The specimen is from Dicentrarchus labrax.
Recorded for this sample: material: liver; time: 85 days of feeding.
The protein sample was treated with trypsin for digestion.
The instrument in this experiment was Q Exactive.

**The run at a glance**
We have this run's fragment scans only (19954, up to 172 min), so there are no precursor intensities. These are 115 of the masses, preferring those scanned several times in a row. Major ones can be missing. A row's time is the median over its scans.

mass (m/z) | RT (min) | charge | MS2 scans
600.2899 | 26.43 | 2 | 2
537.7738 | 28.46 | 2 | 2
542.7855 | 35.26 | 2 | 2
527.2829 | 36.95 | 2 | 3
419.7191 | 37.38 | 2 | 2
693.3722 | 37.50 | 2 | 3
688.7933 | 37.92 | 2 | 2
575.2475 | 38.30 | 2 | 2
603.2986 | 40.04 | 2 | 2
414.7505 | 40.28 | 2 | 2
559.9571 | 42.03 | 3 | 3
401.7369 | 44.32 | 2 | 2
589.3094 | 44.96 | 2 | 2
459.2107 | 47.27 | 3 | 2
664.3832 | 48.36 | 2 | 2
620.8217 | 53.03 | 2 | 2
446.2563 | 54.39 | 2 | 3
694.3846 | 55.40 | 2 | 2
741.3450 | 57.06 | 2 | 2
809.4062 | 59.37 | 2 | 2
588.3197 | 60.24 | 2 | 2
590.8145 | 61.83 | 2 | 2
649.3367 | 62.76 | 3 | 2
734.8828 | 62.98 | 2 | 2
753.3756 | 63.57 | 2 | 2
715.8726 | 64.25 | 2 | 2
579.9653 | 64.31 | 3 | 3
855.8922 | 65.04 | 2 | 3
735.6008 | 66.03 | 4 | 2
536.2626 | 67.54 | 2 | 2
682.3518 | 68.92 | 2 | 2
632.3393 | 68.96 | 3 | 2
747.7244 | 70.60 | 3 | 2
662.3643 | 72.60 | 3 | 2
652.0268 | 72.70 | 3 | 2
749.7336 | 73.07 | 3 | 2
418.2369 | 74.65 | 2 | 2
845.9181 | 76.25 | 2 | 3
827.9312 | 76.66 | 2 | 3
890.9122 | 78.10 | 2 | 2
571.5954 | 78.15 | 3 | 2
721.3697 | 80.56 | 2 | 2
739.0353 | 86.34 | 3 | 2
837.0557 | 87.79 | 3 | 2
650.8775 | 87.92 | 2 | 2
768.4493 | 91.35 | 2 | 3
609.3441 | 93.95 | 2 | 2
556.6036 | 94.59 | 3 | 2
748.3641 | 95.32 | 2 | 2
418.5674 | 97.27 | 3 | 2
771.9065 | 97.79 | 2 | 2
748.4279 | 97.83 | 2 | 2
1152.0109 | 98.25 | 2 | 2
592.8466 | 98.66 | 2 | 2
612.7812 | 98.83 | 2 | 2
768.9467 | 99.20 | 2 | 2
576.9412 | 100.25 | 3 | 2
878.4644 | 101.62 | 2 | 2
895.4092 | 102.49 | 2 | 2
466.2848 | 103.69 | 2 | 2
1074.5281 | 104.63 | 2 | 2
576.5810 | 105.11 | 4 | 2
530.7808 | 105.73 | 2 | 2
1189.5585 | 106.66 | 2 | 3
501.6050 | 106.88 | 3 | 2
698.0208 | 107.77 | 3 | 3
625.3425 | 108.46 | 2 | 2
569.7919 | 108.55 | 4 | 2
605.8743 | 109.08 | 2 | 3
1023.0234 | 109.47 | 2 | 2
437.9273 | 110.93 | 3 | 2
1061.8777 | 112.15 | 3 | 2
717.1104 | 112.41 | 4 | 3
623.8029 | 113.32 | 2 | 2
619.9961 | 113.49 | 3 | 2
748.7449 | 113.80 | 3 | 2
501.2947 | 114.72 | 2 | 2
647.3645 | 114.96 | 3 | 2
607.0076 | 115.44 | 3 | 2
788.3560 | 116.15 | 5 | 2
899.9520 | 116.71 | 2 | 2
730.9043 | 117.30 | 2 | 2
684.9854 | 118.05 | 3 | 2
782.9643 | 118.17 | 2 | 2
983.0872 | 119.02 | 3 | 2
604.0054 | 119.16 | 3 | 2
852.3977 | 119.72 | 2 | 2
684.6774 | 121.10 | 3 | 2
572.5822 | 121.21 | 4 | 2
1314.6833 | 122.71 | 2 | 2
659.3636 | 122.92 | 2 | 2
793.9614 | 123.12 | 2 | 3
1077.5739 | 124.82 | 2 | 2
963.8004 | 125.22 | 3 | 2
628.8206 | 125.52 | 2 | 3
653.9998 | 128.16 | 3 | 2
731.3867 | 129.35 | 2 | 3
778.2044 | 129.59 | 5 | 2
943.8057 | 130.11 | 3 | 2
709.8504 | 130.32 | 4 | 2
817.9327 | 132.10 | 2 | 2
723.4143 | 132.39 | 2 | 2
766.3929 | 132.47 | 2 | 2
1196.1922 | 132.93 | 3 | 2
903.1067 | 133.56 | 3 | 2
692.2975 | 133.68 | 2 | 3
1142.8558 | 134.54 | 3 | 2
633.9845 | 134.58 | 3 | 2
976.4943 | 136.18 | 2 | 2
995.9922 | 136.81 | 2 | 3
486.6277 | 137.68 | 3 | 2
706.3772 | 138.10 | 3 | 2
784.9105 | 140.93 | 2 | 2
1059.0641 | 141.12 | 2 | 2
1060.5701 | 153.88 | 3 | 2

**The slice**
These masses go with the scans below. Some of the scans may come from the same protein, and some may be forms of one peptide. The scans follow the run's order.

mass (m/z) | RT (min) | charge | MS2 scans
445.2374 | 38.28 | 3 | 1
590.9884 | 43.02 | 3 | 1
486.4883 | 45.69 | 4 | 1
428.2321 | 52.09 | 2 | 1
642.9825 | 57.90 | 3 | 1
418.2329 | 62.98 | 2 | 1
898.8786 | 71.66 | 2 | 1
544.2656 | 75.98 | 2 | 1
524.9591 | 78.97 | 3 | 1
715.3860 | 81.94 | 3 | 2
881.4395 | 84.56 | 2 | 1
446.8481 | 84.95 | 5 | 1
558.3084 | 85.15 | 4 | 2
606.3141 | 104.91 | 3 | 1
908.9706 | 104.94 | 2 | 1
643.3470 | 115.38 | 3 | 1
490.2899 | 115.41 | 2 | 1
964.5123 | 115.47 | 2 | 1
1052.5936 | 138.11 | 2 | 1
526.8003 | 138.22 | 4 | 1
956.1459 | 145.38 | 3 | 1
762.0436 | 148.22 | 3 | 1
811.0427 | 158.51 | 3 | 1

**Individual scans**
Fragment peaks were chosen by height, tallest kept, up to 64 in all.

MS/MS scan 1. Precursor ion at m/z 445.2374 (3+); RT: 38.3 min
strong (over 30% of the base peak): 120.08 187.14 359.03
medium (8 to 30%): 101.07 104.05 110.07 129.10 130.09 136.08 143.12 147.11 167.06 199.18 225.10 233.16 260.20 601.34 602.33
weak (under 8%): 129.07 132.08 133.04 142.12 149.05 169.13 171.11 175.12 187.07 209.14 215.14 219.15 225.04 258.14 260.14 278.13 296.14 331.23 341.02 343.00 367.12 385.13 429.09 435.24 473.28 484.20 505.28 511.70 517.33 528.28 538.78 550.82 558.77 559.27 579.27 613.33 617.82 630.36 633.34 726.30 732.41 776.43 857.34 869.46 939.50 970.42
Peaks accounted for:
mz,ion
147.11,y1
260.20,y2
331.23,y3
517.33,y5
776.43,y7
939.50,y8
538.78,y9^2+
617.82,y11^2+
171.11,b2
258.14,b3
129.10,y1-18
130.09,y1-17
143.12,a2
278.13,int ASH-18
296.14,int ASH
101.07,imm. Q
104.05,imm. M
110.07,imm. H
136.08,imm. Y
Peptide: VASHYQMSVALK
ID confidence: high
Protein: Jagunal homolog 1b (jagn1b, A0A8C4EF36)

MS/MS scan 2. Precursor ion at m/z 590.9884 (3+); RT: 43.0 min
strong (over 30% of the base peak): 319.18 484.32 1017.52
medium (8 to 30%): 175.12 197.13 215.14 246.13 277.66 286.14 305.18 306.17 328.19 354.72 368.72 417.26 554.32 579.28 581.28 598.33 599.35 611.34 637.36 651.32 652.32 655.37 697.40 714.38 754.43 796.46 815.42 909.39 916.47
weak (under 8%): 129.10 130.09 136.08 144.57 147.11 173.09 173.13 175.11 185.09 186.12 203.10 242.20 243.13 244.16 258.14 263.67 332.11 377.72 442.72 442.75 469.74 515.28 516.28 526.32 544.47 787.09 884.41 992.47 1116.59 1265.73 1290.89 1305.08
Peaks accounted for:
mz,ion
175.12,y1
484.32,y4
599.35,y5
714.38,y6
815.42,y7
916.47,y8
1017.52,y9
1116.59,y10
417.26,b3
554.32,b4
277.66,b4^2+
655.37,b5
328.19,b5^2+
754.43,b6
377.72,b6^2+
637.36,b5-18
319.18,b5-18^2+
368.72,b6-18^2+
242.20,a2
526.32,a4
175.11,int TT-28
185.09,int TT-18
197.13,int PV
203.10,int TT
332.11,int TDD
Peptide: RIFHTVTTTDDPVIR
ID confidence: high
Protein: Eukaryotic translation initiation factor 3 subunit D (EIF3D, A0A8P4KGR0)

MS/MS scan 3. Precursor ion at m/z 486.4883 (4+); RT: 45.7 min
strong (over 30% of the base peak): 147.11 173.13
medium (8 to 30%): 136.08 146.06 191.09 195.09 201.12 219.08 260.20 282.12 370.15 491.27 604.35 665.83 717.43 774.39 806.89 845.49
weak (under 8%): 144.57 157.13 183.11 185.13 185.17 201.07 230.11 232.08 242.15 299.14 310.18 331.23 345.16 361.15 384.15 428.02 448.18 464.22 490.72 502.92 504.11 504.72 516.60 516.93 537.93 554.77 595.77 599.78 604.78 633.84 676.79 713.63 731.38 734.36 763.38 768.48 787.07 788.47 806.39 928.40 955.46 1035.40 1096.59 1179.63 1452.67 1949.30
Peaks accounted for:
mz,ion
147.11,y1
260.20,y2
331.23,y3
491.27,y4
604.35,y5
717.43,y6
788.47,y7
845.49,y8
1096.59,y11
665.83,y13^2+
734.36,y14^2+
806.39,y16^2+
537.93,y16^3+
219.08,b2
1452.67,b15
1179.63,y12-64
633.84,y13-64^2+
774.39,y16-64^2+
201.07,b2-18
191.09,a2
242.15,int GAL
282.12,int SGH
345.16,int IC(cam)A
806.89,y16^2+ M+1
Peptide: MSISGHSM(ox)GGHGALIC(cam)ALK
ID confidence: high
Protein: S-formylglutathione hydrolase (esd, A0A8P4K8E5)

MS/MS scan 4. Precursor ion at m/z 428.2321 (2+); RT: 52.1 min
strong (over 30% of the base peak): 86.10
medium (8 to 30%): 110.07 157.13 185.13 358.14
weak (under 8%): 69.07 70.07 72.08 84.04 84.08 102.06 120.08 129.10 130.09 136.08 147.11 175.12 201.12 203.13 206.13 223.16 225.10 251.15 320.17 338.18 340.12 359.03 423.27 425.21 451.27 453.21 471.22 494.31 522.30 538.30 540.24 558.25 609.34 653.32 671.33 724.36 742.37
Peaks accounted for:
mz,ion
358.14,y3
471.22,y4
558.25,y5
671.33,y6
742.37,y7
185.13,b2
340.12,y3-18
453.21,y4-18
540.24,y5-18
653.32,y6-18
724.36,y7-18
157.13,a2
201.12,int LS
223.16,int LH-28
225.10,int HS
251.15,int LH
320.17,int SLH-18
338.18,int SLH
425.21,int SLHS
451.27,int LSLH
86.10,imm. L/I
110.07,imm. H
Peptide: IALSLHSD
ID confidence: high
Protein: MD-2-related lipid-recognition domain-containing protein (gm2a, A0A8C4H999)

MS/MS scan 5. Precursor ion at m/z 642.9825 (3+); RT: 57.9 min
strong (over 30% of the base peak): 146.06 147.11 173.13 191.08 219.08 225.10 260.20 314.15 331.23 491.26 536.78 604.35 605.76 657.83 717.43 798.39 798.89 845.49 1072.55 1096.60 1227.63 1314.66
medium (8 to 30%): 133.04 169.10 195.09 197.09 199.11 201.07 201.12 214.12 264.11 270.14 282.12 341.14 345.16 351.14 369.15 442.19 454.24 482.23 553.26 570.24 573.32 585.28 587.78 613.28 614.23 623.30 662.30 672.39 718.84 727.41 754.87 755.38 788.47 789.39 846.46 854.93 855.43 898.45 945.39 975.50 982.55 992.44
Compared with scan 3, this peptide measures about 16.00 Da lighter. Shared peaks include scan 3's y2, y3, y4, y5, y6, y7, y8 and y11. Moved by the same mass, divided by the ion's charge: scan 3's y13^2+ to 657.83, y16^2+ to 798.39.
Peaks accounted for:
mz,ion
147.11,y1
260.20,y2
331.23,y3
491.26,y4
604.35,y5
717.43,y6
788.47,y7
845.49,y8
982.55,y9
1096.60,y11
1227.63,y12
1314.66,y13
657.83,y13^2+
754.87,y15^2+
798.39,y16^2+
854.93,y17^2+
898.45,y18^2+
219.08,b2
613.28,b6
945.39,b10
570.24,b12^2+
605.76,b13^2+
662.30,b14^2+
718.84,b15^2+
789.39,y16-18^2+
201.07,b2-18
314.15,b3-18
191.08,a2
585.28,a6
173.13,int SI-28
195.09,int GH
201.12,int SI
225.10,int HS
264.11,int SGH-18
282.12,int SGH
345.16,int IC(cam)A
369.15,int SGHS
133.04,imm. C(cam)
755.38,y15^2+ M+1
798.89,y16^2+ M+1
855.43,y17^2+ M+1
Peptide: MSISGHSMGGHGALIC(cam)ALK
ID confidence: high
Protein: S-formylglutathione hydrolase (esd, A0A8P4K8E5)

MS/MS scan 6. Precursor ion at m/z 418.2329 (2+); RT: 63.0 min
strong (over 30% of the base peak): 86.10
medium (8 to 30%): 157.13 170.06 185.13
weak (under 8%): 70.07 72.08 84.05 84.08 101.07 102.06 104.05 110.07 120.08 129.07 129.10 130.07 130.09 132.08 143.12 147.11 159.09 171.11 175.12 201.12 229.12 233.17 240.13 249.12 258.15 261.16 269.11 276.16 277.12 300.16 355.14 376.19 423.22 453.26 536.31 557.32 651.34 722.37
Peaks accounted for:
mz,ion
147.11,y1
276.16,y2
423.22,y3
536.31,y4
651.34,y5
722.37,y6
185.13,b2
300.16,b3
129.10,y1-18
130.09,y1-17
258.15,y2-18
157.13,a2
201.12,int DL-28
229.12,int DL
233.17,int LF-28
249.12,int FE-28
261.16,int LF
277.12,int FE
376.19,int DLF
84.05,imm. E-18
84.08,imm. K-17
86.10,imm. L/I
102.06,imm. E
120.08,imm. F
Peptide: LADLFEK
ID confidence: high
Protein: Sorting nexin 5 (A0A8C4DFI5)

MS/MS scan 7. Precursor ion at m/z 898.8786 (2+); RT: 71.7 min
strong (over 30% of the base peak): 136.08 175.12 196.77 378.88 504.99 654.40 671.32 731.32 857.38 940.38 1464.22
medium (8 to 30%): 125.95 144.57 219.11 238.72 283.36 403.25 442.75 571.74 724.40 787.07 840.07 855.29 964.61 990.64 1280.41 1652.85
Peaks accounted for:
mz,ion
175.12,y1
671.32,y5
857.38,y7
731.32,y12^2+
940.38,b8
136.08,imm. Y
Peptide: YGDFRADDADEFGYR
ID confidence: fairly high
Protein: Staphylococcal nuclease domain-containing protein (snd1, A0A8P4FZI6)

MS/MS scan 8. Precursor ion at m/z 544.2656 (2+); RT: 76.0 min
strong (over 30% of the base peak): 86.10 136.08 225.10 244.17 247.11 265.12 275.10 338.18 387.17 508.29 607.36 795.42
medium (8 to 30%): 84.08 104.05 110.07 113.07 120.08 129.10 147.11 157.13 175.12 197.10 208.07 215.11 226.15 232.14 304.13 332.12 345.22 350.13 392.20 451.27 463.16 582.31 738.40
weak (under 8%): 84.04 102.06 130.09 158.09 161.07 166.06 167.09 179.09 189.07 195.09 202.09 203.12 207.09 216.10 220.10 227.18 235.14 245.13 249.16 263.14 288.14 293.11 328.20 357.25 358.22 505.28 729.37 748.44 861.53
Peaks accounted for:
mz,ion
175.12,y1
232.14,y2
345.22,y3
508.29,y4
607.36,y5
738.40,y6
795.42,y7
293.11,b2
350.13,b3
158.09,y1-17
215.11,y2-17
328.20,y3-17
275.10,b2-18
332.12,b3-18
463.16,b4-18
102.06,a1
265.12,a2
161.07,int GM-28
189.07,int GM
235.14,int VY-28
263.14,int VY
288.14,int GMV
84.04,imm. E-18
86.10,imm. L/I
104.05,imm. M
136.08,imm. Y
Peptide: EYGMVYLGR
ID confidence: high
Protein: Staphylococcal nuclease domain-containing protein (snd1, A0A8P4FZI6)
Probable co-eluting peptide: SHILMFLPK, 2+, precursor 543.31. Ions: y1 147.11, b2 225.10, y2 244.17, b3 338.18, y3 357.25, b4 451.27, b5 582.31, b6 729.37, y6 748.44, y7 861.53

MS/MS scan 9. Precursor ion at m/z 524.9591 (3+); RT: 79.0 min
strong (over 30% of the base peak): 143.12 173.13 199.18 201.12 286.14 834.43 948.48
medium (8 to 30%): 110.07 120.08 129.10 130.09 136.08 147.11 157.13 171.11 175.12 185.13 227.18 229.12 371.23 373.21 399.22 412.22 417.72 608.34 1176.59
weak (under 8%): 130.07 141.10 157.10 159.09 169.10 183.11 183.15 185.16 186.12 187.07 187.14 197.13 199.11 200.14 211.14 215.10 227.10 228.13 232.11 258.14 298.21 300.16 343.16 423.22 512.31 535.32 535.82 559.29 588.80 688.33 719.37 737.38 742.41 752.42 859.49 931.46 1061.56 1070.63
Peaks accounted for: none made
Peptide: no peptide assigned

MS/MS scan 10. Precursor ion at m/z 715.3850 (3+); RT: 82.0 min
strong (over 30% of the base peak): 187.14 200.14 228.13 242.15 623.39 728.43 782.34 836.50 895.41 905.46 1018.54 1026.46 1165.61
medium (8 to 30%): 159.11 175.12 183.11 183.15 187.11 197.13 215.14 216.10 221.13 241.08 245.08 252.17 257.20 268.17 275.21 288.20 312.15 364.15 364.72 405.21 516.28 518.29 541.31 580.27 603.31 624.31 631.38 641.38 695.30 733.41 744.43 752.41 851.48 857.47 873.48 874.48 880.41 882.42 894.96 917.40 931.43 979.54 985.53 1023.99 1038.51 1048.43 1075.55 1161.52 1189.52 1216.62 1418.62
Peaks accounted for:
mz,ion
275.21,y2
733.41,y6
905.46,y8
1018.54,y9
1165.61,y10
894.96,y16^2+
228.13,b2
623.39,b6
851.48,b8
979.54,b9
257.20,y2-18
200.14,a2
268.17,int PLG
624.31,int PLGPMQ
Peptide: NLKPLGPMQFLGDEETVKK
ID confidence: high
Protein: Phosphoglycerate mutase (pgam1b, A0A8C4NP48)

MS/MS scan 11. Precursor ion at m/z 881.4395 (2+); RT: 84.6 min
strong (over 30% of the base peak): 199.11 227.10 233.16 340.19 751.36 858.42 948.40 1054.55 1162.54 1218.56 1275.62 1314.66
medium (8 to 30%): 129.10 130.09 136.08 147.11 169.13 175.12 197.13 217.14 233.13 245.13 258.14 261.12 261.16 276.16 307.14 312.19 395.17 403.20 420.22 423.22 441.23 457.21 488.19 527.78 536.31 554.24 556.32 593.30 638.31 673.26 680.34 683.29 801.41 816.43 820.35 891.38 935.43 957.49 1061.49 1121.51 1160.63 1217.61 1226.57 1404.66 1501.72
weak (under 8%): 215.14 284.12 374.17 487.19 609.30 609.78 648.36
Peaks accounted for:
mz,ion
147.11,y1
276.16,y2
554.24,y4
683.29,y5
820.35,y6
891.38,y7
948.40,y8
1061.49,y9
1162.54,y10
1275.62,y11
638.31,y11^2+
1404.66,y12
1501.72,y13
751.36,y13^2+
261.16,b2
129.10,y1-18
130.09,y1-17
258.14,y2-18
233.16,a2
340.19,int LPE
395.17,int GAHE
441.23,int PEIT
136.08,imm. Y
Peptide: FLPEITIGAHEYDEK
ID confidence: high
Protein: NADH dehydrogenase [ubiquinone] 1 alpha subcomplex subunit 10, mitochondrial (ndufa10, A0A8P4GQC3)

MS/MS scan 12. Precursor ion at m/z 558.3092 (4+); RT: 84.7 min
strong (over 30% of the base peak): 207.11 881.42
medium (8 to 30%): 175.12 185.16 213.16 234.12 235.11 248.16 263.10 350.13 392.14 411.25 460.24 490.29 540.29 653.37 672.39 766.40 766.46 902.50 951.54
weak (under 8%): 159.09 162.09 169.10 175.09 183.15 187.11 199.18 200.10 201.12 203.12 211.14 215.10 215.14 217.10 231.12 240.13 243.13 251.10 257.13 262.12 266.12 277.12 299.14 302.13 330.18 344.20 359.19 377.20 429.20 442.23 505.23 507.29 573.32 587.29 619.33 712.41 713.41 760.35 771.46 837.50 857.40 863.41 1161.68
Peaks accounted for:
mz,ion
175.12,y1
411.25,y3
540.29,y4
653.37,y5
766.46,y6
837.50,y7
951.54,y8
1161.68,y10
262.12,b2
234.12,a2
Peptide: NFVDSLHQKPINAIIEHVR
ID confidence: high
Protein: Staphylococcal nuclease domain-containing protein (snd1, A0A8P4FZI6)

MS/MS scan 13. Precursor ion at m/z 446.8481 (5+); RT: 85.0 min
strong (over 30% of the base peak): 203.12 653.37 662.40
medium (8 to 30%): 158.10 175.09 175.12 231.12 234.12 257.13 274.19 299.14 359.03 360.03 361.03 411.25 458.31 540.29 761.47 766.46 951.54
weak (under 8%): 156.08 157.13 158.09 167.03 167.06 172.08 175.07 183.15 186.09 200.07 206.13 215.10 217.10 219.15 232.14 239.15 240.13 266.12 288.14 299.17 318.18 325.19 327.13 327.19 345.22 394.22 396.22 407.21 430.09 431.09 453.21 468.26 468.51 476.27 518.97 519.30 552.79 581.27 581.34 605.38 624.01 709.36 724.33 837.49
Same neutral mass as scan 12, at another charge and at about the same time. Shared peaks include that scan's y1, y3, y4, y5, y6, y7 and y8.
Peaks accounted for:
mz,ion
175.12,y1
274.19,y2
411.25,y3
206.13,y3^2+
540.29,y4
653.37,y5
327.19,y5^2+
766.46,y6
837.49,y7
951.54,y8
476.27,y8^2+
581.34,y10^2+
518.97,y13^3+
624.01,y16^3+
158.09,y1-17
394.22,y3-17
318.18,y5-18^2+
234.12,a2
299.17,int INA
325.19,int PIN
396.22,int PINA
453.21,int DSLH
519.30,y13^3+ M+1
Peptide: NFVDSLHQKPINAIIEHVR
ID confidence: high
Protein: Staphylococcal nuclease domain-containing protein (snd1, A0A8P4FZI6)

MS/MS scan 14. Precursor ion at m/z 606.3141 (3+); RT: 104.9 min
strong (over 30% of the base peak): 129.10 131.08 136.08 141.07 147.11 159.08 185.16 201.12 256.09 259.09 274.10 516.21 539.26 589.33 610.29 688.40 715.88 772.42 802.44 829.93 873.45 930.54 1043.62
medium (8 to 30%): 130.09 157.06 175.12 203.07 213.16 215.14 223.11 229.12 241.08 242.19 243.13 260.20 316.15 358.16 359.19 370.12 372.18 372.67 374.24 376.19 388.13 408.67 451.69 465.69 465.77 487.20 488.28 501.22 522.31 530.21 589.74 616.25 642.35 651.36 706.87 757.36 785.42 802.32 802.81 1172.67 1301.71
Peaks accounted for:
mz,ion
147.11,y1
260.20,y2
374.24,y3
488.28,y4
589.33,y5
688.40,y6
802.44,y7
930.54,y8
465.77,y8^2+
1043.62,y9
522.31,y9^2+
1172.67,y10
1301.71,y11
651.36,y11^2+
715.88,y12^2+
772.42,y13^2+
829.93,y14^2+
873.45,y15^2+
159.08,b2
274.10,b3
129.10,y1-18
130.09,y1-17
242.19,y2-18
785.42,y7-17
642.35,y11-18^2+
706.87,y12-18^2+
141.07,b2-18
256.09,b3-18
131.08,a2
201.12,int VT
203.07,int SD
215.14,int LE-28
229.12,int DL
241.08,int EE-18
243.13,int LE
259.09,int EE
316.15,int SDL
358.16,int DLE
370.12,int EEE-18
372.18,int LEE
388.13,int EEE
487.20,int DLEE
501.22,int LEEE
Peptide: ASDLEEELKNVTNNLK
ID confidence: high
Protein: a variant or close relative of Tropomyosin 4 (TPM4, A0A8P4K731)

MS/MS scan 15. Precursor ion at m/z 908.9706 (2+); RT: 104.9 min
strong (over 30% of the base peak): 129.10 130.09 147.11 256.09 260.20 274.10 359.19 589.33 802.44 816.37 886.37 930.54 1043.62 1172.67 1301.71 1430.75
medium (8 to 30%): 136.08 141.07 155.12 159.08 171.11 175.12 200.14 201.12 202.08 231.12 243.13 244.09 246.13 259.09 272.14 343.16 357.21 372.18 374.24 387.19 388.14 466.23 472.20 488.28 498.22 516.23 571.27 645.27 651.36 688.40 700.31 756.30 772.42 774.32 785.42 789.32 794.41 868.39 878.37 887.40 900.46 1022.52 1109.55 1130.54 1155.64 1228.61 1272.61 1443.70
Same neutral mass as scan 14, in a different charge state and at about the same time. Shared peaks include scan 14's y6, y7, y8, y9, y10, y11, y11^2+ and y13^2+.
Peaks accounted for:
mz,ion
147.11,y1
260.20,y2
374.24,y3
488.28,y4
589.33,y5
688.40,y6
802.44,y7
930.54,y8
1043.62,y9
1172.67,y10
1301.71,y11
651.36,y11^2+
1430.75,y12
772.42,y13^2+
159.08,b2
274.10,b3
387.19,b4
516.23,b5
645.27,b6
774.32,b7
887.40,b8
1228.61,b11
1443.70,b13
129.10,y1-18
130.09,y1-17
357.21,y3-17
785.42,y7-17
1155.64,y10-17
141.07,b2-18
256.09,b3-18
498.22,b5-18
756.30,b7-18
359.19,a4
900.46,p-17^2+
201.12,int VT
243.13,int LE
259.09,int EE
372.18,int LEE
388.14,int EEE
Peptide: ASDLEEELKNVTNNLK
ID confidence: high
Protein: a variant or close relative of Tropomyosin 4 (TPM4, A0A8P4K731)

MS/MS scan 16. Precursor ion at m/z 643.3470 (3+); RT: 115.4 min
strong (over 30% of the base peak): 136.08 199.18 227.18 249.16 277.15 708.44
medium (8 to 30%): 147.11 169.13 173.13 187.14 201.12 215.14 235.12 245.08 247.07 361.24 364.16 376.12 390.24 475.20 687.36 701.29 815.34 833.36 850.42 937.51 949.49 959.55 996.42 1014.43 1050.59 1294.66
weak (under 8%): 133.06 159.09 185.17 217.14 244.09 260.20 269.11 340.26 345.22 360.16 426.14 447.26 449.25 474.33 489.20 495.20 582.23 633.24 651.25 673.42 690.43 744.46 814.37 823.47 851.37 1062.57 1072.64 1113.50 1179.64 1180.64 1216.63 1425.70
Peaks accounted for:
mz,ion
147.11,y1
260.20,y2
361.24,y3
474.33,y4
708.44,y6
823.47,y7
937.51,y8
1050.59,y9
1179.64,y10
1294.66,y11
1425.70,y12
227.18,b2
390.24,b3
690.43,y6-18
199.18,a2
187.14,int LT-28
215.14,int LT
235.12,int PH
245.08,int DE
247.07,int MD
249.16,int LY-28
277.15,int LY
360.16,int LMD
376.12,int MDE
449.25,int PHLT
489.20,int LMDE
136.08,imm. Y
1180.64,y10 M+1
Peptide: ILYLMDEINDPHLTIK
ID confidence: high
Protein: Cytochrome c oxidase subunit 2 (COX2, A0A0A7BWW5)

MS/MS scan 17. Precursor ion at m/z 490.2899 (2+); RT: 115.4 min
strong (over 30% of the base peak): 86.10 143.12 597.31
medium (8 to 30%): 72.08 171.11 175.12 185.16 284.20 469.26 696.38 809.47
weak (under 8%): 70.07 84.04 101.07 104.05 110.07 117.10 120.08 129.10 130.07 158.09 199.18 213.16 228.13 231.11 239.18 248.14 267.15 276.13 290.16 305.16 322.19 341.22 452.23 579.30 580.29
Peaks accounted for:
mz,ion
175.12,y1
322.19,y2
469.26,y3
597.31,y4
696.38,y5
809.47,y6
171.11,b2
284.20,b3
158.09,y1-17
305.16,y2-17
452.23,y3-17
579.30,y4-18
580.29,y4-17
143.12,a2
185.16,int LV-28
213.16,int LV
228.13,int VQ
248.14,int QF-28
276.13,int QF
341.22,int LVQ
72.08,imm. V
84.04,imm. Q-17
86.10,imm. L/I
101.07,imm. Q
120.08,imm. F
Peptide: GLLVQFFR
ID confidence: high
Protein: NADH dehydrogenase [ubiquinone] 1 alpha subcomplex subunit 12 (ndufa12, A0A8C4IL12)

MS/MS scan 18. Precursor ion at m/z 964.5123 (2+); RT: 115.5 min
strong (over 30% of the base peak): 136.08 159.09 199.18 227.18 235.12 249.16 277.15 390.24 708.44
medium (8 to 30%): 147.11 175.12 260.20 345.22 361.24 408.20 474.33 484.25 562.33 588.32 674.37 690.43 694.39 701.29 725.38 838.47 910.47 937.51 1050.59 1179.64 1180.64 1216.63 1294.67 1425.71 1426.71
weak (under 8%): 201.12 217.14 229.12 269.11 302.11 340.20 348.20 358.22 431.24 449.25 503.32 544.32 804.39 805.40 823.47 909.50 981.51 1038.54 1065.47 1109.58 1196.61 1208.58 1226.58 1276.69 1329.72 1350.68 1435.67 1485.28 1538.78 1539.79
Same neutral mass as scan 16, in a different charge state and at about the same time. Recurring here: scan 16's y4, y6, y7, y8, y9, y10, y11 and y12.
Peaks accounted for:
mz,ion
147.11,y1
260.20,y2
361.24,y3
474.33,y4
708.44,y6
823.47,y7
937.51,y8
1050.59,y9
1179.64,y10
1294.67,y11
1425.71,y12
1538.78,y13
227.18,b2
390.24,b3
503.32,b4
690.43,y6-18
199.18,a2
235.12,int PH
249.16,int LY-28
277.15,int LY
348.20,int PHL
408.20,int YLM
449.25,int PHLT
562.33,int PHLTI
136.08,imm. Y
1180.64,y10 M+1
1426.71,y12 M+1
1539.79,y13 M+1
Peptide: ILYLMDEINDPHLTIK
ID confidence: high
Protein: Cytochrome c oxidase subunit 2 (COX2, A0A0A7BWW5)

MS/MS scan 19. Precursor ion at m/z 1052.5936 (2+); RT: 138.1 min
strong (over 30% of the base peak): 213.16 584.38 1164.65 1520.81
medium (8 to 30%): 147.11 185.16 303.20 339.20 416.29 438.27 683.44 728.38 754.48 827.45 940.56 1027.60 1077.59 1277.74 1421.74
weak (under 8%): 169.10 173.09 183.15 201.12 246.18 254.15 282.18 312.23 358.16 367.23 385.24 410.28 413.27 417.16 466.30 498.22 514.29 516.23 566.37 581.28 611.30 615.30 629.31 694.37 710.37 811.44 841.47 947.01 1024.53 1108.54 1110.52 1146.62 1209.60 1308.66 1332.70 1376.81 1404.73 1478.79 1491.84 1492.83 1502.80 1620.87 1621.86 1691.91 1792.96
Peaks accounted for:
mz,ion
147.11,y1
246.18,y2
303.20,y3
416.29,y4
584.38,y6
683.44,y7
754.48,y8
940.56,y9
1027.60,y10
1277.74,y12
1376.81,y13
1491.84,y14
1620.87,y15
1691.91,y16
1792.96,y17
213.16,b2
312.23,b3
413.27,b4
728.38,b7
827.45,b8
1077.59,b10
1421.74,b13
1520.81,b14
466.30,b5-18
710.37,b7-18
1146.62,b11-18
1332.70,b12-18
1502.80,b14-18
185.16,a2
169.10,int PA
173.09,int TA
201.12,int VT
282.18,int PAL
339.20,int AVPA
385.24,int LVTA
417.16,int TAED
438.27,int PALGV
Peptide: VLVTAEDVLHSWAVPALGVK
ID confidence: high
Protein: Cytochrome c oxidase subunit 2 (COX2, A0A0A7BWW5)

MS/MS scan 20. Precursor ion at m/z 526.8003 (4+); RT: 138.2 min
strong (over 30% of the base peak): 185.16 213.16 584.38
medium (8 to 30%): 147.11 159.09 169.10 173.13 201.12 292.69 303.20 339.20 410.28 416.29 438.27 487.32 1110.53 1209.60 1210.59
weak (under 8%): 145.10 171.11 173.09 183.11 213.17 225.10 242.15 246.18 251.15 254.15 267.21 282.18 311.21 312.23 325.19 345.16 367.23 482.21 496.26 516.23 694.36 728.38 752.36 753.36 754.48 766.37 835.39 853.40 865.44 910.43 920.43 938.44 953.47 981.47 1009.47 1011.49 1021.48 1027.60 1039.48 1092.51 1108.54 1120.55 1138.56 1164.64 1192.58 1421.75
The same neutral mass as scan 19, in a different charge state and at about the same time. Recurring here: that scan's b13, y1, y2, y3, y4, y6, y8 and y10.
Peaks accounted for:
mz,ion
147.11,y1
246.18,y2
303.20,y3
416.29,y4
487.32,y5
584.38,y6
292.69,y6^2+
754.48,y8
1027.60,y10
213.16,b2
312.23,b3
728.38,b7
1164.64,b11
1421.75,b13
185.16,a2
145.10,int TA-28
169.10,int PA
171.11,int AV
173.09,int TA
173.13,int VT-28
183.11,int VT-18
201.12,int VT
225.10,int HS
242.15,int ALG
251.15,int LH
282.18,int PAL
339.20,int AVPA
345.16,int SWA
438.27,int PALGV
482.21,int HSWA
159.09,imm. W
Peptide: VLVTAEDVLHSWAVPALGVK
ID confidence: high
Protein: Cytochrome c oxidase subunit 2 (COX2, A0A0A7BWW5)

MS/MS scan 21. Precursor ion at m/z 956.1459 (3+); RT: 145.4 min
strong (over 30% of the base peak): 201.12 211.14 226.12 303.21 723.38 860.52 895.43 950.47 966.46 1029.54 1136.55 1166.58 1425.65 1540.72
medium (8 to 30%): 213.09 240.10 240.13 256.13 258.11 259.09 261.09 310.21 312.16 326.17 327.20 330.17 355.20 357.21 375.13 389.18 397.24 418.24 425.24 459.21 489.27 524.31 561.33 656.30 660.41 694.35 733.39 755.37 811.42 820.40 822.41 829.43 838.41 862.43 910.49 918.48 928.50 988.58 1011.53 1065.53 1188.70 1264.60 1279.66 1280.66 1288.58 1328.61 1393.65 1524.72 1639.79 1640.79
Peaks accounted for:
mz,ion
489.27,y5
733.39,y7
862.43,y8
1328.61,y12
1425.65,y13
1524.72,y14
312.16,b3
425.24,b4
524.31,b5
357.21,y3-18
397.24,a4
950.47,p-17^3+
Peptide: VDPLVSLMMVEKVPDSTYEMIGGLDK
ID confidence: fairly high
Protein: 26S proteasome regulatory subunit 8 (A0A8C4FE75)

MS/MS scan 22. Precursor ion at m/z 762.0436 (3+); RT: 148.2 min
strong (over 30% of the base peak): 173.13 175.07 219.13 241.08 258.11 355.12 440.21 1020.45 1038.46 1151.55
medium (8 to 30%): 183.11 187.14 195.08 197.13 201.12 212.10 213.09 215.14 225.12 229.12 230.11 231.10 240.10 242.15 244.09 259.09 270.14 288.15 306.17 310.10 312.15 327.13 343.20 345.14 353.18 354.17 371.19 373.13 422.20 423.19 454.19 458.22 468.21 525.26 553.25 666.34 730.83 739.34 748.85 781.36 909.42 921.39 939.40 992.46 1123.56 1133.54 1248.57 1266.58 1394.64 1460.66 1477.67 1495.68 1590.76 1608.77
Peaks accounted for:
mz,ion
219.13,y2
306.17,y3
259.09,b2
373.13,b3
939.40,b8
1038.46,b9
1151.55,b10
1266.58,b11
1394.64,b12
1495.68,b13
1608.77,b14
201.12,y2-18
288.15,y3-18
241.08,b2-18
355.12,b3-18
468.21,b4-18
921.39,b8-18
1020.45,b9-18
1133.54,b10-18
1248.57,b11-18
1477.67,b13-18
739.34,b13-18^2+
1590.76,b14-18
231.10,a2
345.14,a3
1123.56,a10
175.07,int SS
187.14,int TL-28
197.13,int TL-18
212.10,int QT-18
215.14,int TL
229.12,int LD
230.11,int QT
240.10,int QE-18
242.15,int LQ
244.09,int EN
258.11,int QE
343.20,int QTL
353.18,int LQE-18
371.19,int LQE
454.19,int GMHQ
458.22,int LDQT
Peptide: EENLGMHQVLDQTLQELSSL
ID confidence: high
Protein: Tropomyosin 4 (TPM4, A0A8P4K731)

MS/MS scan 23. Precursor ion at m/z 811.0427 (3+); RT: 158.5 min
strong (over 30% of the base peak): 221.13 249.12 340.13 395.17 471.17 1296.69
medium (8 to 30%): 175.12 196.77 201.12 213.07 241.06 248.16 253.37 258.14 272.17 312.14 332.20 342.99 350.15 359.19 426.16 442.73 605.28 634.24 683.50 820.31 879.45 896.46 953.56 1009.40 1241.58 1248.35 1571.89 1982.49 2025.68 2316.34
Peaks accounted for:
mz,ion
248.16,y2
879.45,y7
1241.58,y10
241.06,b2
340.13,b3
471.17,b4
634.24,b5
820.31,b6
213.07,a2
312.14,a3
258.14,int LSG
359.19,int SGLT
Peptide: C(pyrocam)PVMYWLSGLTC(cam)TEQNFITK
ID confidence: low
Protein: S-formylglutathione hydrolase (esd, A0A8P4K8E5), if the peptide is right

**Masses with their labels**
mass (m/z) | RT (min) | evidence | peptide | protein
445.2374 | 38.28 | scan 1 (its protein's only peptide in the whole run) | VASHYQMSVALK | jagn1b (rests on one peptide)
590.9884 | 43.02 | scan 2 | RIFHTVTTTDDPVIR | EIF3D
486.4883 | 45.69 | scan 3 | MSISGHSM(ox)GGHGALIC(cam)ALK | esd
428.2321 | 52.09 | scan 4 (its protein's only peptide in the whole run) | IALSLHSD | gm2a (rests on one peptide)
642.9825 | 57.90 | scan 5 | MSISGHSMGGHGALIC(cam)ALK | esd
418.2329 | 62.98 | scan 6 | LADLFEK | Sorting nexin 5 (A0A8C4DFI5)
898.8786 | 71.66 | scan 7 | YGDFRADDADEFGYR | snd1
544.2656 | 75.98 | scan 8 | EYGMVYLGR | snd1
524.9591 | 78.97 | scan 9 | unlabelled | -
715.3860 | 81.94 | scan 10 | NLKPLGPMQFLGDEETVKK | pgam1b
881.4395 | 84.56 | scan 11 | FLPEITIGAHEYDEK | ndufa10
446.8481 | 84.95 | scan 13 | NFVDSLHQKPINAIIEHVR | snd1
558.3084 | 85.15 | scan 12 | NFVDSLHQKPINAIIEHVR | snd1
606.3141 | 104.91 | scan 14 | ASDLEEELKNVTNNLK | a variant or close relative of TPM4
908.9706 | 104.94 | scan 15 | ASDLEEELKNVTNNLK | a variant or close relative of TPM4
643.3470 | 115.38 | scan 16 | ILYLMDEINDPHLTIK | COX2
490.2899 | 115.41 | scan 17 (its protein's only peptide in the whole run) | GLLVQFFR | ndufa12 (rests on one peptide)
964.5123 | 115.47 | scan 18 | ILYLMDEINDPHLTIK | COX2
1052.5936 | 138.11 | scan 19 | VLVTAEDVLHSWAVPALGVK | COX2
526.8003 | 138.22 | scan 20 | VLVTAEDVLHSWAVPALGVK | COX2
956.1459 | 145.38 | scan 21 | VDPLVSLMMVEKVPDSTYEMIGGLDK | 26S proteasome regulatory subunit 8 (A0A8C4FE75)
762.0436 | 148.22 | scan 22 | EENLGMHQVLDQTLQELSSL | TPM4
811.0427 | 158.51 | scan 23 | C(pyrocam)PVMYWLSGLTC(cam)TEQNFITK (only a guess) | esd, if the peptide is right

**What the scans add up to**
- Scans 7, 8, 12 and 13: 3 peptides of Staphylococcal nuclease domain-containing protein (snd1, A0A8P4FZI6). These scans cover residues 107-115, 185-203 and 896-910 of its 911 residues.
- Scans 14, 15 and 22: 2 peptides of Tropomyosin 4 (TPM4, A0A8P4K731) or of its close relatives.
- Scans 16, 18, 19 and 20: 2 peptides of Cytochrome c oxidase subunit 2 (COX2, A0A0A7BWW5). These scans cover residues 83-98 and 152-171 of its 230 residues.